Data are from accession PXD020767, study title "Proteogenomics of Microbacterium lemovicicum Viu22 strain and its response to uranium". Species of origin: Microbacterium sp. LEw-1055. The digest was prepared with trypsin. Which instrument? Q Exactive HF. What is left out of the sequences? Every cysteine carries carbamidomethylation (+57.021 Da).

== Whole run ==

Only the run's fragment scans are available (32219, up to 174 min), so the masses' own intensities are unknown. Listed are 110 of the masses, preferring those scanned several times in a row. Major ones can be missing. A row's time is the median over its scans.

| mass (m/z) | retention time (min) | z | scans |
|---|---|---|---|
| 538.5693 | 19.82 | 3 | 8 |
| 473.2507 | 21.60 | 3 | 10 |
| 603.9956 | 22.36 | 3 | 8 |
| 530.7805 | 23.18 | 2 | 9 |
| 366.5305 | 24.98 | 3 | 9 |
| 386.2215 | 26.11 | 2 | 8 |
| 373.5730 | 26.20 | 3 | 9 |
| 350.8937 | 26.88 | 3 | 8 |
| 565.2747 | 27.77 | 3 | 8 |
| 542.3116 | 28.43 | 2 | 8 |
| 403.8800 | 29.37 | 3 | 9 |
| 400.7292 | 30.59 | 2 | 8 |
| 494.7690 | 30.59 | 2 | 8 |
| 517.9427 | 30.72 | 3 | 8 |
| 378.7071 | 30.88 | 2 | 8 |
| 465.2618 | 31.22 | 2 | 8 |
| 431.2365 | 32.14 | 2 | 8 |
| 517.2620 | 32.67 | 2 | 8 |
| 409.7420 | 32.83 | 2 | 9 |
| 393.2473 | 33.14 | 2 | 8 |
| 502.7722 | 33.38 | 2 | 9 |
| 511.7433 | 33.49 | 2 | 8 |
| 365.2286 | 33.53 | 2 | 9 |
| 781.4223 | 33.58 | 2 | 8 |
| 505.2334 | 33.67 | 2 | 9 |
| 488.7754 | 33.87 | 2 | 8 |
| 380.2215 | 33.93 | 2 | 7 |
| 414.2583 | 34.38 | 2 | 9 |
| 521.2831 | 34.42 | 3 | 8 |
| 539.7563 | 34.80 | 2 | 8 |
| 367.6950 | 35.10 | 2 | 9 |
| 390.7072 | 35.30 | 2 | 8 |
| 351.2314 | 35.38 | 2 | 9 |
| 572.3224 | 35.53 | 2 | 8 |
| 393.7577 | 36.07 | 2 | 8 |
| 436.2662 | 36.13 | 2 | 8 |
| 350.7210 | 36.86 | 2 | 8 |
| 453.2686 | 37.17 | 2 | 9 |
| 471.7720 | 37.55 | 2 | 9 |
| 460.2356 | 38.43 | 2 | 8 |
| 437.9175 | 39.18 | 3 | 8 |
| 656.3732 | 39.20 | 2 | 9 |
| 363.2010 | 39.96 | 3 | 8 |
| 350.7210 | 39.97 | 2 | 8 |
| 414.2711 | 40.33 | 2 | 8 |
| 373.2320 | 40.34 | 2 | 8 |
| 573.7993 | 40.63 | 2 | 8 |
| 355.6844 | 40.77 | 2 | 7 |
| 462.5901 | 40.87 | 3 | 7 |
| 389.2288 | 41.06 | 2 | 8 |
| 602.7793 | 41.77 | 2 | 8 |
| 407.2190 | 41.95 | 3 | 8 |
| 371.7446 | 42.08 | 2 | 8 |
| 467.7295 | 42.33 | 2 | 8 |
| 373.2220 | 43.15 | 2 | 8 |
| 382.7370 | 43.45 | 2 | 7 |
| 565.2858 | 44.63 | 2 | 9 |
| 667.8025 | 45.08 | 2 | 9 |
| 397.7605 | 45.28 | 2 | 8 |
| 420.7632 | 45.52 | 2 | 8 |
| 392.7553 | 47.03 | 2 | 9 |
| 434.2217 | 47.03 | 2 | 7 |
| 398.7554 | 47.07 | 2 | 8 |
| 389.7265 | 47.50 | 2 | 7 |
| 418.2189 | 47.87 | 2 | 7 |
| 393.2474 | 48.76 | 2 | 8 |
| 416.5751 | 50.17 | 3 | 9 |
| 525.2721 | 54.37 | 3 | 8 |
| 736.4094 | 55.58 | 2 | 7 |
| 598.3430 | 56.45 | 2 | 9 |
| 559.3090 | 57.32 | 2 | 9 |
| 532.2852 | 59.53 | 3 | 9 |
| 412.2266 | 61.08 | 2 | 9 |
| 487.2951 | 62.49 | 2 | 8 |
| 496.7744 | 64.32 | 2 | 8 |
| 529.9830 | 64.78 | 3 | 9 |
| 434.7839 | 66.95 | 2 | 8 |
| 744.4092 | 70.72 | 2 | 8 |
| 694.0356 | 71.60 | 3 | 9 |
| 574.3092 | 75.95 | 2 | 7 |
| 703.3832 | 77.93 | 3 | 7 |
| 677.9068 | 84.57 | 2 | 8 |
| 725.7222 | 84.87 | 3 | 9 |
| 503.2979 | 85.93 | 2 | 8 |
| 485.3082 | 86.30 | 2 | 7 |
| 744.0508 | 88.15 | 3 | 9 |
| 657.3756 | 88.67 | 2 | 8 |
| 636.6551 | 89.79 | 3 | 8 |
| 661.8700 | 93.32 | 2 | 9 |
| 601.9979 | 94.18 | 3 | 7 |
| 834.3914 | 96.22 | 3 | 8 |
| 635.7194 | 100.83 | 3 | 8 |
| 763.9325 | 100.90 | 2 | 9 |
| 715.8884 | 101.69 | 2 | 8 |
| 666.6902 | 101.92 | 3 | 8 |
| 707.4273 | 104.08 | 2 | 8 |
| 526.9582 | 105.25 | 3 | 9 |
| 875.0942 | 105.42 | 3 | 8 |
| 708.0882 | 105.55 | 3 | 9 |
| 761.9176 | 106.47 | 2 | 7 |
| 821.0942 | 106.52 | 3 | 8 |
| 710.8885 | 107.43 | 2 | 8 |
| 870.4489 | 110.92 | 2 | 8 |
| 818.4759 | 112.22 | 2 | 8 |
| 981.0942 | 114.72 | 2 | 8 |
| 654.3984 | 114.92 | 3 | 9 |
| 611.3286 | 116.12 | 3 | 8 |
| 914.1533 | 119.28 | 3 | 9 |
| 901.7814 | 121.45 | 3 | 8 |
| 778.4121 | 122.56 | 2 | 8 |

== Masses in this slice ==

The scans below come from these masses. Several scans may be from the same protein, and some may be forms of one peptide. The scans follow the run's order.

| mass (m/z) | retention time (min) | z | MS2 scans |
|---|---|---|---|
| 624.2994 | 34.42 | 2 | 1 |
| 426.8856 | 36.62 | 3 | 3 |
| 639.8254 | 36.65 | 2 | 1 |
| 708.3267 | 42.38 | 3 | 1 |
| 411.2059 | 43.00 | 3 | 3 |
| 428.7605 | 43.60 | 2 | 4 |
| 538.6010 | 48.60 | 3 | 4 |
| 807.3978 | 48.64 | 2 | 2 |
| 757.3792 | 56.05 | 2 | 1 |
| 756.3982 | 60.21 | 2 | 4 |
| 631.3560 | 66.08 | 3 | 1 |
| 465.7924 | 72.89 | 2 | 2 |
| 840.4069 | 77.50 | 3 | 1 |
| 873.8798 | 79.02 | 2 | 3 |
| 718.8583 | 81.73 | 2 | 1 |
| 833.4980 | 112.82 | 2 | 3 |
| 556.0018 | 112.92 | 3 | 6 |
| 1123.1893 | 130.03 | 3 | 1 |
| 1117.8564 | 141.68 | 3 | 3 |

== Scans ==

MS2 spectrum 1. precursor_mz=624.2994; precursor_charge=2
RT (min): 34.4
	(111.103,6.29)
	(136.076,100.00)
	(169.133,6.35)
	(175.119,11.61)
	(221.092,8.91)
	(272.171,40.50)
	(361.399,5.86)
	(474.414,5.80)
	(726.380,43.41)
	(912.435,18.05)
Ions assigned: y1 at 175.119 | y2 at 272.171 | y6 at 726.380 | y8 at 912.435 | internal-YG at 221.092 | Y immonium at 136.076
Candidate: ATYGEPVEEPR [probable]

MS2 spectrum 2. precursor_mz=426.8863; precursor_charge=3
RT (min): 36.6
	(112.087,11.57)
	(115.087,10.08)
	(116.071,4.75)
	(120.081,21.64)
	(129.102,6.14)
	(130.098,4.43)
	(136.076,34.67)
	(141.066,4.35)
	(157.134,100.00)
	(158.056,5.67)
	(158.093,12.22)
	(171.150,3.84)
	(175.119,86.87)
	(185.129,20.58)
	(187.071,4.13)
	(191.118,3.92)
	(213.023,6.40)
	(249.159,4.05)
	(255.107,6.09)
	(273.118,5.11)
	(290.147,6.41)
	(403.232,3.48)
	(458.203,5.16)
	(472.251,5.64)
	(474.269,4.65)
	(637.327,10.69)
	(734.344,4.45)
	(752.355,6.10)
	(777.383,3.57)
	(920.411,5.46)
Ions assigned: y1 at 175.119 | y2 at 290.147 | y3 at 403.232 | y4 at 474.269 | y5 at 637.327 | y6 at 752.355 | b2 at 185.129 | y1-NH3 at 158.093 | y2-NH3 at 273.118 | y6-H2O at 734.344 | a2 at 157.134 | internal-AD at 187.071 | internal-ADRD at 458.203 | R-NH3 immonium at 112.087 | Y immonium at 136.076
Candidate: ALADRDYALDR [secure]

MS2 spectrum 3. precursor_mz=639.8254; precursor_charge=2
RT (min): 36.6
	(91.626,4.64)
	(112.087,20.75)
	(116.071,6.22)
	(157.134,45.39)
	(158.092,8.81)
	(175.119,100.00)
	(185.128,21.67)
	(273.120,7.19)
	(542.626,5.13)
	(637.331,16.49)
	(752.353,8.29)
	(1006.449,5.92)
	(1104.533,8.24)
Same neutral mass as scan 2, in a different charge state and at about the same time. The peaks in common include scan 2's b2, y1, y5 and y6.
Ions assigned: y1 at 175.119 | y5 at 637.331 | y6 at 752.353 | b2 at 185.128 | b10 at 1104.533 | y1-NH3 at 158.092 | y2-NH3 at 273.120 | a2 at 157.134 | R-NH3 immonium at 112.087
Candidate: ALADRDYALDR [probable]

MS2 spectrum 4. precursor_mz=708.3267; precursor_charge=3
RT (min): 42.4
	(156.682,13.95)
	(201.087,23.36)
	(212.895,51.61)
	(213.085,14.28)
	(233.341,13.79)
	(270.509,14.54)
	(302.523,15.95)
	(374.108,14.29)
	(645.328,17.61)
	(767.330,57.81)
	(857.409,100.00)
Ions assigned: y6 at 645.328 | y8 at 857.409 | b8 at 767.330 | internal-EA at 201.087 | internal-PD at 213.085
Candidate: HIGASDADVEAEAPDAEAAQR [uncertain]

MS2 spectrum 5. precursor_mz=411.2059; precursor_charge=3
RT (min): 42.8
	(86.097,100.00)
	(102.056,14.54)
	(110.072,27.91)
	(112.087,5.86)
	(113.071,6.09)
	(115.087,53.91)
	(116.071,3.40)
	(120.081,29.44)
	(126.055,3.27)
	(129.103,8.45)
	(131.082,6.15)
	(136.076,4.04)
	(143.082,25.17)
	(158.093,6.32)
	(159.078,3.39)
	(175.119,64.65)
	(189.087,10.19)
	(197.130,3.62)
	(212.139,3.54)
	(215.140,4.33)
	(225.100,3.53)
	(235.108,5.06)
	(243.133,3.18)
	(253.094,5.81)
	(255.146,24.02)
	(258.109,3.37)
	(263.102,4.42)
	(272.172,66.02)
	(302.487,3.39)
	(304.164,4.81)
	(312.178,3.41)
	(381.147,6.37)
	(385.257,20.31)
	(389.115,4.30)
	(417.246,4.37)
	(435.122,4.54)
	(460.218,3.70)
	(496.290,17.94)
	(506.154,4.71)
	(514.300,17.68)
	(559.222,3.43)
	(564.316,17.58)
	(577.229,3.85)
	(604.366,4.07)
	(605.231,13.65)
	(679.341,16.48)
Ions assigned: y1 at 175.119 | y2 at 272.172 | y3 at 385.257 | y4 at 514.300 | b2 at 159.078 | b4 at 435.122 | b5 at 506.154 | b6 at 605.231 | y1-NH3 at 158.093 | y2-NH3 at 255.146 | y4-H2O at 496.290 | a2 at 131.082 | a6 at 577.229 | internal-IE-CO at 215.140 | internal-SH at 225.100 | internal-IE at 243.133 | L/I immonium at 86.097 | E immonium at 102.056 | H immonium at 110.072 | R-NH3 immonium at 112.087
Candidate: ASHDAVIEIPR with an aluminium ion in place of three protons (+23.958 Da); the site is not settled [probable]

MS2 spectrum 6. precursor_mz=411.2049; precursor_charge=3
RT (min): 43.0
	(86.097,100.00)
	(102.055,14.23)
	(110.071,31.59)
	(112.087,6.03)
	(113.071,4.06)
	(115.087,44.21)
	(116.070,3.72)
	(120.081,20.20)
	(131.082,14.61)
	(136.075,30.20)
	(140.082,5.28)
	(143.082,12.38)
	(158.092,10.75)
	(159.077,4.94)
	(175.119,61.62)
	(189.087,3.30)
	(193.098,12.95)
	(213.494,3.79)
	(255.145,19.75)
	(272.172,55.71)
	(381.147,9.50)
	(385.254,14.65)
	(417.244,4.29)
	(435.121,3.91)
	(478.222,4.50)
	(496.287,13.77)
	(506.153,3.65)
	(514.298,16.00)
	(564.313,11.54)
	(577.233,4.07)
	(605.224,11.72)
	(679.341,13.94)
The same precursor as scan 5 and at about the same time. The peaks in common include scan 5's b2, b4, b5, b6, y1, y2, y3 and y4.
Ions assigned: y1 at 175.119 | y2 at 272.172 | y3 at 385.254 | y4 at 514.298 | b2 at 159.077 | b4 at 435.121 | b5 at 506.153 | b6 at 605.224 | y1-NH3 at 158.092 | y2-NH3 at 255.145 | y4-H2O at 496.287 | a2 at 131.082 | a6 at 577.233 | L/I immonium at 86.097 | E immonium at 102.055 | H immonium at 110.071 | R-NH3 immonium at 112.087
Candidate: ASHDAVIEIPR with an aluminium ion in place of three protons (+23.958 Da) (unlocalised) [probable]

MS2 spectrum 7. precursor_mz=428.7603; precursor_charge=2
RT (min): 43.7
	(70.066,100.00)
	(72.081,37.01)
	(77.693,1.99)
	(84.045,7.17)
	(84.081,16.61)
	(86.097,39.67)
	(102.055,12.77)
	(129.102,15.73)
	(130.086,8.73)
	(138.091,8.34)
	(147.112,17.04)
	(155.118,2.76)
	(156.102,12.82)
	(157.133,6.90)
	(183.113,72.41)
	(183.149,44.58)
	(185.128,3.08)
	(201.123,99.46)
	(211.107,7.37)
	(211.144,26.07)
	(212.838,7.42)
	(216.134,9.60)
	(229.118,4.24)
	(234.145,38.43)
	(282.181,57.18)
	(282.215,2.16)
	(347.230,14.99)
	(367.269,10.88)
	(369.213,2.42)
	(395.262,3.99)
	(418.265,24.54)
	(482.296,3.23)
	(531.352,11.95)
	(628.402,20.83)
Ions assigned: y1 at 147.112 | y2 at 234.145 | y3 at 347.230 | y4 at 418.265 | y5 at 531.352 | y6 at 628.402 | b2 at 229.118 | y1-H2O at 129.102 | y1-NH3 at 130.086 | y2-H2O at 216.134 | b2-H2O at 211.107 | a1 at 102.055 | a2 at 201.123 | internal-LA-CO at 157.133 | internal-PL-CO at 183.149 | internal-LA at 185.128 | internal-PL at 211.144 | internal-PLA at 282.181 | internal-PLAI at 395.262 | internal-PLAIS at 482.296 | P immonium at 70.066 | V immonium at 72.081 | E-H2O immonium at 84.045 | K-NH3 immonium at 84.081 | L/I immonium at 86.097
Candidate: EVPLAISK [secure]

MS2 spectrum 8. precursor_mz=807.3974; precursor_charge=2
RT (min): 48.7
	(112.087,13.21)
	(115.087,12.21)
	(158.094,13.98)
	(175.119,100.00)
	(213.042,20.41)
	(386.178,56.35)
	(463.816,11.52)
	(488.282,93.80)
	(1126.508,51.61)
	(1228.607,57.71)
Ions assigned: y1 at 175.119 | y4 at 488.282 | y12 at 1228.607 | b4 at 386.178 | b12 at 1126.508 | y1-NH3 at 158.094 | R-NH3 immonium at 112.087
Candidate: GGDRPAAESVADAIER [uncertain]

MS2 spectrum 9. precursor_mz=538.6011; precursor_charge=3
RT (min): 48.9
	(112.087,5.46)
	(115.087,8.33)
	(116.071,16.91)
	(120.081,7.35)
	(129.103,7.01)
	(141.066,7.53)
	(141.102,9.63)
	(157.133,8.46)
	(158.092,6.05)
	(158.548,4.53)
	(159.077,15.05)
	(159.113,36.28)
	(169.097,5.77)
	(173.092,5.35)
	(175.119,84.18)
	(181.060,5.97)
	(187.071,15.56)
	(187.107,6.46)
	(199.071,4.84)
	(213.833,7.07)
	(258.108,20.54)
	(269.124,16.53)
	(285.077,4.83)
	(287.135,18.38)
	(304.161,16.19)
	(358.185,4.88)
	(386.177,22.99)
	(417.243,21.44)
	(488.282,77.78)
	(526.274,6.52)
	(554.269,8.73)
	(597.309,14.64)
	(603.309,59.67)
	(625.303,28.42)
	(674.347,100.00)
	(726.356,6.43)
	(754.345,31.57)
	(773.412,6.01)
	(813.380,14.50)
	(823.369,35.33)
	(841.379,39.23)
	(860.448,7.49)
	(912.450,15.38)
Ions assigned: y1 at 175.119 | y2 at 304.161 | y3 at 417.243 | y4 at 488.282 | y5 at 603.309 | y6 at 674.347 | y7 at 773.412 | y8 at 860.448 | b4 at 386.177 | b6 at 554.269 | b7 at 625.303 | b8 at 754.345 | b9 at 841.379 | y1-NH3 at 158.092 | y2-NH3 at 287.135 | b6-NH3++ at 269.124 | b9-H2O at 823.369 | a4 at 358.185 | a6 at 526.274 | a7 at 597.309 | a8 at 726.356 | a9 at 813.380 | internal-PA-CO at 141.102 | internal-AD-CO at 159.077 | internal-SV-CO at 159.113 | internal-PA at 169.097 | internal-AD at 187.071 | internal-SV at 187.107 | internal-ADA at 258.108 | R-NH3 immonium at 112.087
Candidate: GGDRPAAESVADAIER [secure]

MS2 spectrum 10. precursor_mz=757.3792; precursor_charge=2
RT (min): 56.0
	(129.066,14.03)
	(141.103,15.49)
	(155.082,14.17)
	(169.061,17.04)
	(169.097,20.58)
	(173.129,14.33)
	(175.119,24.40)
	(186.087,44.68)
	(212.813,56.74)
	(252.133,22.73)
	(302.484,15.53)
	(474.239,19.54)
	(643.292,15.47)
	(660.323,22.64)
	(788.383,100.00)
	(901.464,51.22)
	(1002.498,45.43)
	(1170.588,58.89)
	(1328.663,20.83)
Ions assigned: y1 at 175.119 | y4 at 474.239 | y5 at 660.323 | y7 at 788.383 | y8 at 901.464 | y9 at 1002.498 | y11 at 1170.588 | y13 at 1328.663 | b2 at 186.087 | y5-NH3 at 643.292 | b2-NH3 at 169.061 | internal-GA at 129.066 | internal-PA-CO at 141.103 | internal-GP at 155.082 | internal-PA at 169.097
Candidate: GQTGPATLGAWNANR [secure]

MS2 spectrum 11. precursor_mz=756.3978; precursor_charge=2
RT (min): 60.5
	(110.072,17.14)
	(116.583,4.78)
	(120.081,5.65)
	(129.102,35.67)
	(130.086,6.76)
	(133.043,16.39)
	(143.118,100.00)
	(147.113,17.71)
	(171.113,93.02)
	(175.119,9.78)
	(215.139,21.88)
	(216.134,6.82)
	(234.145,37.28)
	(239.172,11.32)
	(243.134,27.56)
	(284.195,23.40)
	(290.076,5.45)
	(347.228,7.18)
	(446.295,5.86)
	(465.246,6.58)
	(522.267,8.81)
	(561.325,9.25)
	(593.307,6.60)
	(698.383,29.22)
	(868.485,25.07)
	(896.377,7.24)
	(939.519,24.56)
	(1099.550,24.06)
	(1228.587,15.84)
Ions assigned: y1 at 147.113 | y2 at 234.145 | y3 at 347.228 | y4 at 446.295 | y5 at 561.325 | y6 at 698.383 | y8 at 868.485 | y9 at 939.519 | y10 at 1099.550 | y11 at 1228.587 | b2 at 171.113 | b3 at 284.195 | y1-H2O at 129.102 | y1-NH3 at 130.086 | y2-H2O at 216.134 | a2 at 143.118 | internal-LE-CO at 215.139 | internal-LE at 243.134 | internal-IHDV at 465.246 | H immonium at 110.072 | C(cam) immonium at 133.043
Candidate: AVLECAGIHDVLSK [secure]

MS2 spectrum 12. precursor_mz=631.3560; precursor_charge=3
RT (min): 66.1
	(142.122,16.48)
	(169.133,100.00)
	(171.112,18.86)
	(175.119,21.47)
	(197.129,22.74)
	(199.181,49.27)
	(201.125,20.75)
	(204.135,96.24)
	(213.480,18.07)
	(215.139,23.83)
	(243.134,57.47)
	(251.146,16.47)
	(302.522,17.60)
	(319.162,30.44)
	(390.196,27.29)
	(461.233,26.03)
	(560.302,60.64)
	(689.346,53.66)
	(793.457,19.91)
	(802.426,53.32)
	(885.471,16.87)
Ions assigned: y2 at 204.135 | y3 at 319.162 | y4 at 390.196 | y5 at 461.233 | y6 at 560.302 | y7 at 689.346 | y8 at 802.426 | b7 at 793.457 | a2 at 199.181 | internal-PV-CO at 169.133 | internal-VA at 171.112 | internal-PV at 197.129 | internal-IE-CO at 215.139 | internal-IE at 243.134
Candidate: LILHTTNTPVIEVAADGK [probable]

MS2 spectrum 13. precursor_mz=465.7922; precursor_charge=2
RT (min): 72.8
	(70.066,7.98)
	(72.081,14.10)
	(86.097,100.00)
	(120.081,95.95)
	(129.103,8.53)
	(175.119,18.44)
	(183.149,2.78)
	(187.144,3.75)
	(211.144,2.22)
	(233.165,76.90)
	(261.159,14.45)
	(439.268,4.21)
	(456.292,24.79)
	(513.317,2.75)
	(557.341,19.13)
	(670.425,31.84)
Ions assigned: y1 at 175.119 | y4 at 456.292 | y5 at 557.341 | y6 at 670.425 | b2 at 261.159 | y4-NH3 at 439.268 | a2 at 233.165 | internal-PL-CO at 183.149 | internal-PL at 211.144 | P immonium at 70.066 | L/I immonium at 86.097 | F immonium at 120.081
Candidate: FIITPLAR [secure]

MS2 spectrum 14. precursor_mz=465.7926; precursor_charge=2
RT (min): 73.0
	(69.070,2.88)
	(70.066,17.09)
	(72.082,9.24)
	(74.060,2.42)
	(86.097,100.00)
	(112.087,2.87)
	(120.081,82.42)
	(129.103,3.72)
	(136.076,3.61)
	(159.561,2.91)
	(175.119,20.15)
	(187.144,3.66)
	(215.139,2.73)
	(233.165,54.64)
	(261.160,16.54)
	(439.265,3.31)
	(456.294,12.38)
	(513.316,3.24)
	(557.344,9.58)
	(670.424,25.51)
The same precursor as scan 13 and at about the same time. Recurring here: that scan's b2, y1, y4, y5 and y6.
Ions assigned: y1 at 175.119 | y4 at 456.294 | y5 at 557.344 | y6 at 670.424 | b2 at 261.160 | y4-NH3 at 439.265 | a2 at 233.165 | internal-IT-CO at 187.144 | internal-IT at 215.139 | P immonium at 70.066 | T immonium at 74.060 | L/I immonium at 86.097 | R-NH3 immonium at 112.087 | F immonium at 120.081
Candidate: FIITPLAR [secure]

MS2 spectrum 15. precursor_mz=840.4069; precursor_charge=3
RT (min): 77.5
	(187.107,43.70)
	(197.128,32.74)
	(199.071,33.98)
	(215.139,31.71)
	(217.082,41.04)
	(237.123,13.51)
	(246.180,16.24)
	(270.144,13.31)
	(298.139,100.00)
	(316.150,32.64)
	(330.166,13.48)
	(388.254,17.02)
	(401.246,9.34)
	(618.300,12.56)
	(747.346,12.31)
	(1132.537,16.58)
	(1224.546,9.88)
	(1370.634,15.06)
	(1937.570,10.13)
Ions assigned: y2 at 246.180 | y4 at 388.254 | y6 at 618.300 | y7 at 747.346 | y11 at 1132.537 | y13 at 1370.634 | b2 at 187.107 | b3 at 316.150 | b3-H2O at 298.139 | internal-IT-H2O at 197.128 | internal-SE-H2O at 199.071 | internal-IT at 215.139 | internal-SE at 217.082 | internal-SEI at 330.166
Candidate: VSEITYGNWVTHASQVEDDAAVK [probable]

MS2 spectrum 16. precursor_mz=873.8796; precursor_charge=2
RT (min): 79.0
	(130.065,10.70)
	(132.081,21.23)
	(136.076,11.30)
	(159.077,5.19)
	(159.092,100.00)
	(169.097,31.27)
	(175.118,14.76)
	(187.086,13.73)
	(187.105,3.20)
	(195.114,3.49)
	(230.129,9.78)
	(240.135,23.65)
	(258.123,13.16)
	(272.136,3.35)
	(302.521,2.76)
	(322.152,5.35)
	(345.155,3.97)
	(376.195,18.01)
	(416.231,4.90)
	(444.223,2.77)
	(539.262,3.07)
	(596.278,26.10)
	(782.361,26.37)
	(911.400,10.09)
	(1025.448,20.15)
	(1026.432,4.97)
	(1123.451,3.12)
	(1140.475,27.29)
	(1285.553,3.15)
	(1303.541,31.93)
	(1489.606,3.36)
Ions assigned: y1 at 175.118 | y3 at 376.195 | y4 at 539.262 | y5 at 596.278 | y6 at 782.361 | y7 at 911.400 | y8 at 1025.448 | y9 at 1140.475 | y10 at 1303.541 | y11 at 1489.606 | b2 at 187.105 | b4 at 444.223 | y2-NH3 at 272.136 | y9-NH3 at 1123.451 | b2-H2O at 169.097 | b3-H2O at 240.135 | a4 at 416.231 | internal-SA at 159.077 | internal-AW-CO at 230.129 | internal-AW at 258.123 | internal-SAW at 345.155 | Y immonium at 136.076 | W immonium at 159.092
Candidate: VSAWYDNEWGYSNR [secure]

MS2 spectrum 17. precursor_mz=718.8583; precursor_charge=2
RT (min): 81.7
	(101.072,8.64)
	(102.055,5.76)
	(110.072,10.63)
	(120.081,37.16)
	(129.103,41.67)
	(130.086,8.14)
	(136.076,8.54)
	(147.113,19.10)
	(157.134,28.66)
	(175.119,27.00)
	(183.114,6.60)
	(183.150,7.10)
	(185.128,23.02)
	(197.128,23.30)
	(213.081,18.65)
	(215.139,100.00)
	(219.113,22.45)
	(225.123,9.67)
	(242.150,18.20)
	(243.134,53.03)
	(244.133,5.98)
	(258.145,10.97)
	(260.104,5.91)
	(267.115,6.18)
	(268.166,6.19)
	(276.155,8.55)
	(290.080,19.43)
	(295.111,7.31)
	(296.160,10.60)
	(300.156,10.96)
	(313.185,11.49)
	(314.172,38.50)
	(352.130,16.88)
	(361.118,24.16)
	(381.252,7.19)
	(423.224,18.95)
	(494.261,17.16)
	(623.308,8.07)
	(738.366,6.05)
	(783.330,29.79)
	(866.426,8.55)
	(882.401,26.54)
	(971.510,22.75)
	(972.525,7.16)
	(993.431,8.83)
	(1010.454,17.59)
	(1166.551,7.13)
Ions assigned: y1 at 147.113 | y2 at 276.155 | y3 at 423.224 | y4 at 494.261 | y5 at 623.308 | y6 at 783.330 | y7 at 882.401 | y8 at 1010.454 | b2 at 243.134 | b3 at 314.172 | y1-H2O at 129.103 | y1-NH3 at 130.086 | y2-H2O at 258.145 | y8-NH3 at 993.431 | b2-H2O at 225.123 | b3-H2O at 296.160 | a1 at 102.055 | a2 at 215.139 | internal-LA-CO at 157.134 | internal-LA at 185.128 | internal-AF at 219.113 | internal-LQ at 242.150 | internal-VC at 260.104 | internal-CE at 290.080 | internal-ALQ at 313.185 | internal-CEA at 361.118 | Q immonium at 101.072 | F immonium at 120.081
Candidate: ELALQVCEAFEK [secure]

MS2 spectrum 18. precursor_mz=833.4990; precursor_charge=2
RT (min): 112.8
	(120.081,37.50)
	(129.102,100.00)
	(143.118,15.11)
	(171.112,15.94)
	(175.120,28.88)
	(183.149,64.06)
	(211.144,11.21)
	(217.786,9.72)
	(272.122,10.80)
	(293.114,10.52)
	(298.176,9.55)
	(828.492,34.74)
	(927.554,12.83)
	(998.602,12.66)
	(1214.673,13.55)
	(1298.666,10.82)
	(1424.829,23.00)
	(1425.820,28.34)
Ions assigned: y1 at 175.120 | y8 at 828.492 | y9 at 927.554 | y10 at 998.602 | y12 at 1214.673 | y14 at 1424.829 | internal-PLS at 298.176 | y14 M+1 at 1425.820
Candidate: LKPLSEAVAAVEAIVR [probable]

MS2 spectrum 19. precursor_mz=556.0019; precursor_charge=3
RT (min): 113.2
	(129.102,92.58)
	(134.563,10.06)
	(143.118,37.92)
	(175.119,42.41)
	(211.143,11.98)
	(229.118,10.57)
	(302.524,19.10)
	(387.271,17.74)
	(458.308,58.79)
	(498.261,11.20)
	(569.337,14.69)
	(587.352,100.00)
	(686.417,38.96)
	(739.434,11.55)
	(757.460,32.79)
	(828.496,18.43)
Ions assigned: y1 at 175.119 | y3 at 387.271 | y4 at 458.308 | y5 at 587.352 | y6 at 686.417 | y7 at 757.460 | y8 at 828.496 | b7 at 739.434 | y5-H2O at 569.337 | internal-PL at 211.143 | internal-VE at 229.118
Candidate: LKPLSEAVAAVEAIVR [secure]

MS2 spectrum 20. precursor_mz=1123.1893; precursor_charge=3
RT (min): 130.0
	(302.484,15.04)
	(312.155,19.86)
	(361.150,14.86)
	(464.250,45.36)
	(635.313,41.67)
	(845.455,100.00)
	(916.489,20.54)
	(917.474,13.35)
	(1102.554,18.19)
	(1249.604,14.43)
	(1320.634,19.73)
Ions assigned: y4 at 464.250 | y6 at 635.313 | y8 at 845.455 | y9 at 916.489 | y11 at 1102.554 | y12 at 1249.604 | internal-PDV at 312.155
Candidate: LGYSAYFPLPDVAFDDM(+15.99)EAFGEAPIGNGPYK [uncertain]

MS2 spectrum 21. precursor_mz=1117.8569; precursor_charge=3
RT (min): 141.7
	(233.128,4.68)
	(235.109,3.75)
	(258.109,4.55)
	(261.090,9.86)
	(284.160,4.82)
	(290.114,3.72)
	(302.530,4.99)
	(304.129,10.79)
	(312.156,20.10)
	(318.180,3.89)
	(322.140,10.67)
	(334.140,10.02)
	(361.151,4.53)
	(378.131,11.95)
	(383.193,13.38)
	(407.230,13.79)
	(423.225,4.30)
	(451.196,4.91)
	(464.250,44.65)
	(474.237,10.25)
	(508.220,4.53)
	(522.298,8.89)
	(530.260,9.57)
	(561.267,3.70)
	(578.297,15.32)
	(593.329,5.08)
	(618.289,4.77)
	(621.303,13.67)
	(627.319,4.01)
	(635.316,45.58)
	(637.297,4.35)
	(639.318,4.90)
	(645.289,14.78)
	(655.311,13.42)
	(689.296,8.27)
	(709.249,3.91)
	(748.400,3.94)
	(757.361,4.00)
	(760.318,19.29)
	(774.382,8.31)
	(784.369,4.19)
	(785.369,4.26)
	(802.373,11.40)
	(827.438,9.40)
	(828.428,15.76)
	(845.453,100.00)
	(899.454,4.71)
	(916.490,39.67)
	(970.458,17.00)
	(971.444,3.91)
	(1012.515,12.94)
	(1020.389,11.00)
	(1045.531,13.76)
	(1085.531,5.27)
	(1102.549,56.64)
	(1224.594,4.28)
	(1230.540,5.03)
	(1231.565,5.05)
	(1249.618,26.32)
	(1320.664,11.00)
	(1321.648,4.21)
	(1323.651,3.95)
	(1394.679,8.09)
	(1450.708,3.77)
Ions assigned: y3 at 407.230 | y4 at 464.250 | y5 at 578.297 | y6 at 635.316 | y7 at 748.400 | y8 at 845.453 | y8++ at 423.225 | y9 at 916.490 | y10 at 1045.531 | y11 at 1102.549 | y12 at 1249.618 | y13 at 1320.664 | b6 at 655.311 | b7 at 802.373 | b9 at 1012.515 | b11 at 1224.594 | b12 at 1323.651 | b13 at 1394.679 | y5-NH3 at 561.267 | y6-NH3 at 618.289 | y8-NH3 at 828.428 | y9-NH3 at 899.454 | y11-NH3 at 1085.531 | b5-H2O at 474.237 | b6-H2O at 637.297 | b7-H2O at 784.369 | a7 at 774.382 | internal-AY at 235.109 | internal-GEA at 258.109 | internal-ME at 261.090 | internal-YSA-H2O at 304.129 | internal-PDV at 312.156 | internal-VAF at 318.180 | internal-YSA at 322.140 | internal-AFD at 334.140 | internal-FDD at 378.131 | internal-PDVA at 383.193 | internal-PDVAF at 530.260 | internal-PLPDVA at 593.329 | internal-PDVAFD at 645.289 | b7-H2O M+1 at 785.369
Candidate: LGYSAYFPLPDVAFDDMEAFGEAPIGNGPYK [secure]

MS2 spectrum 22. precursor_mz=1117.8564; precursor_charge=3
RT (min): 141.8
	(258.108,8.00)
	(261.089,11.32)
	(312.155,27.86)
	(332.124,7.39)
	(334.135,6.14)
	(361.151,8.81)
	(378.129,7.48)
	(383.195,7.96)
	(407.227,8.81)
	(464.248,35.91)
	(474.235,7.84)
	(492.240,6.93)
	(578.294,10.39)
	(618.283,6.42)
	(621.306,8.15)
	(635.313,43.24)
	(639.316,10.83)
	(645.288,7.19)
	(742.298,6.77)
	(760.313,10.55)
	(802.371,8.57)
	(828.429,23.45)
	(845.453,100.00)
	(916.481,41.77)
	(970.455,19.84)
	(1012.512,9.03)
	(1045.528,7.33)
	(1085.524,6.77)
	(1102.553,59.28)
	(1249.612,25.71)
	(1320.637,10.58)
Same precursor as scan 21 and at about the same time. Recurring here: that scan's y5, y6, y8, y9, y10, y11, y12 and y13.
Ions assigned: y3 at 407.227 | y4 at 464.248 | y5 at 578.294 | y6 at 635.313 | y8 at 845.453 | y9 at 916.481 | y10 at 1045.528 | y11 at 1102.553 | y12 at 1249.612 | y13 at 1320.637 | b5 at 492.240 | b7 at 802.371 | b9 at 1012.512 | y6-NH3 at 618.283 | y8-NH3 at 828.429 | y11-NH3 at 1085.524 | b5-H2O at 474.235 | internal-GEA at 258.108 | internal-ME at 261.089 | internal-PDV at 312.155 | internal-MEA at 332.124 | internal-FDD at 378.129 | internal-PDVAFD at 645.288
Candidate: LGYSAYFPLPDVAFDDMEAFGEAPIGNGPYK [probable]

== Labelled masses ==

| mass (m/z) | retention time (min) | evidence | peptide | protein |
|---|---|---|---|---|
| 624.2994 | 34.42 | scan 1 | ATYGEPVEEPR | - |
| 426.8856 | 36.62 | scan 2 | ALADRDYALDR | - |
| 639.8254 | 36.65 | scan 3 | ALADRDYALDR | - |
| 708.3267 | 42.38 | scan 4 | HIGASDADVEAEAPDAEAAQR (uncertain) | - |
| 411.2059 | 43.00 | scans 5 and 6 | ASHDAVIEIPR with an aluminium ion in place of three protons (+23.958 Da) (unlocalised) | - |
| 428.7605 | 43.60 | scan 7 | EVPLAISK | rpsE |
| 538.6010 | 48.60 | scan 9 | GGDRPAAESVADAIER | - |
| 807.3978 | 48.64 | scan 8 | GGDRPAAESVADAIER (uncertain) | - |
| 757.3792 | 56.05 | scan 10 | GQTGPATLGAWNANR | - |
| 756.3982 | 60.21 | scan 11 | AVLECAGIHDVLSK | rpsE |
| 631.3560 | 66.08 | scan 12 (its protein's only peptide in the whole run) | LILHTTNTPVIEVAADGK | Peptide ABC transporter permease (A0A147F2U1) (rests on one peptide) |
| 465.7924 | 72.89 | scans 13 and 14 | FIITPLAR | - |
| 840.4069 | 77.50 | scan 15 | VSEITYGNWVTHASQVEDDAAVK | - |
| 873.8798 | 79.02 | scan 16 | VSAWYDNEWGYSNR | - |
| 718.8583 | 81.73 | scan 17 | ELALQVCEAFEK | deaD |
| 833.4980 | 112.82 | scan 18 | LKPLSEAVAAVEAIVR | - |
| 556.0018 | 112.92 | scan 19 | LKPLSEAVAAVEAIVR | - |
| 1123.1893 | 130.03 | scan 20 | LGYSAYFPLPDVAFDDM(+15.99)EAFGEAPIGNGPYK (uncertain) | - |
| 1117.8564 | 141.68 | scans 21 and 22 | LGYSAYFPLPDVAFDDMEAFGEAPIGNGPYK | - |

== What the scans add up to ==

- Scans 7 and 11: 2 peptides of Small ribosomal subunit protein uS5 (rpsE, A0A147EWL0, Microbacterium testaceum). These scans cover residues 100-107 and 158-171 of its 226 residues.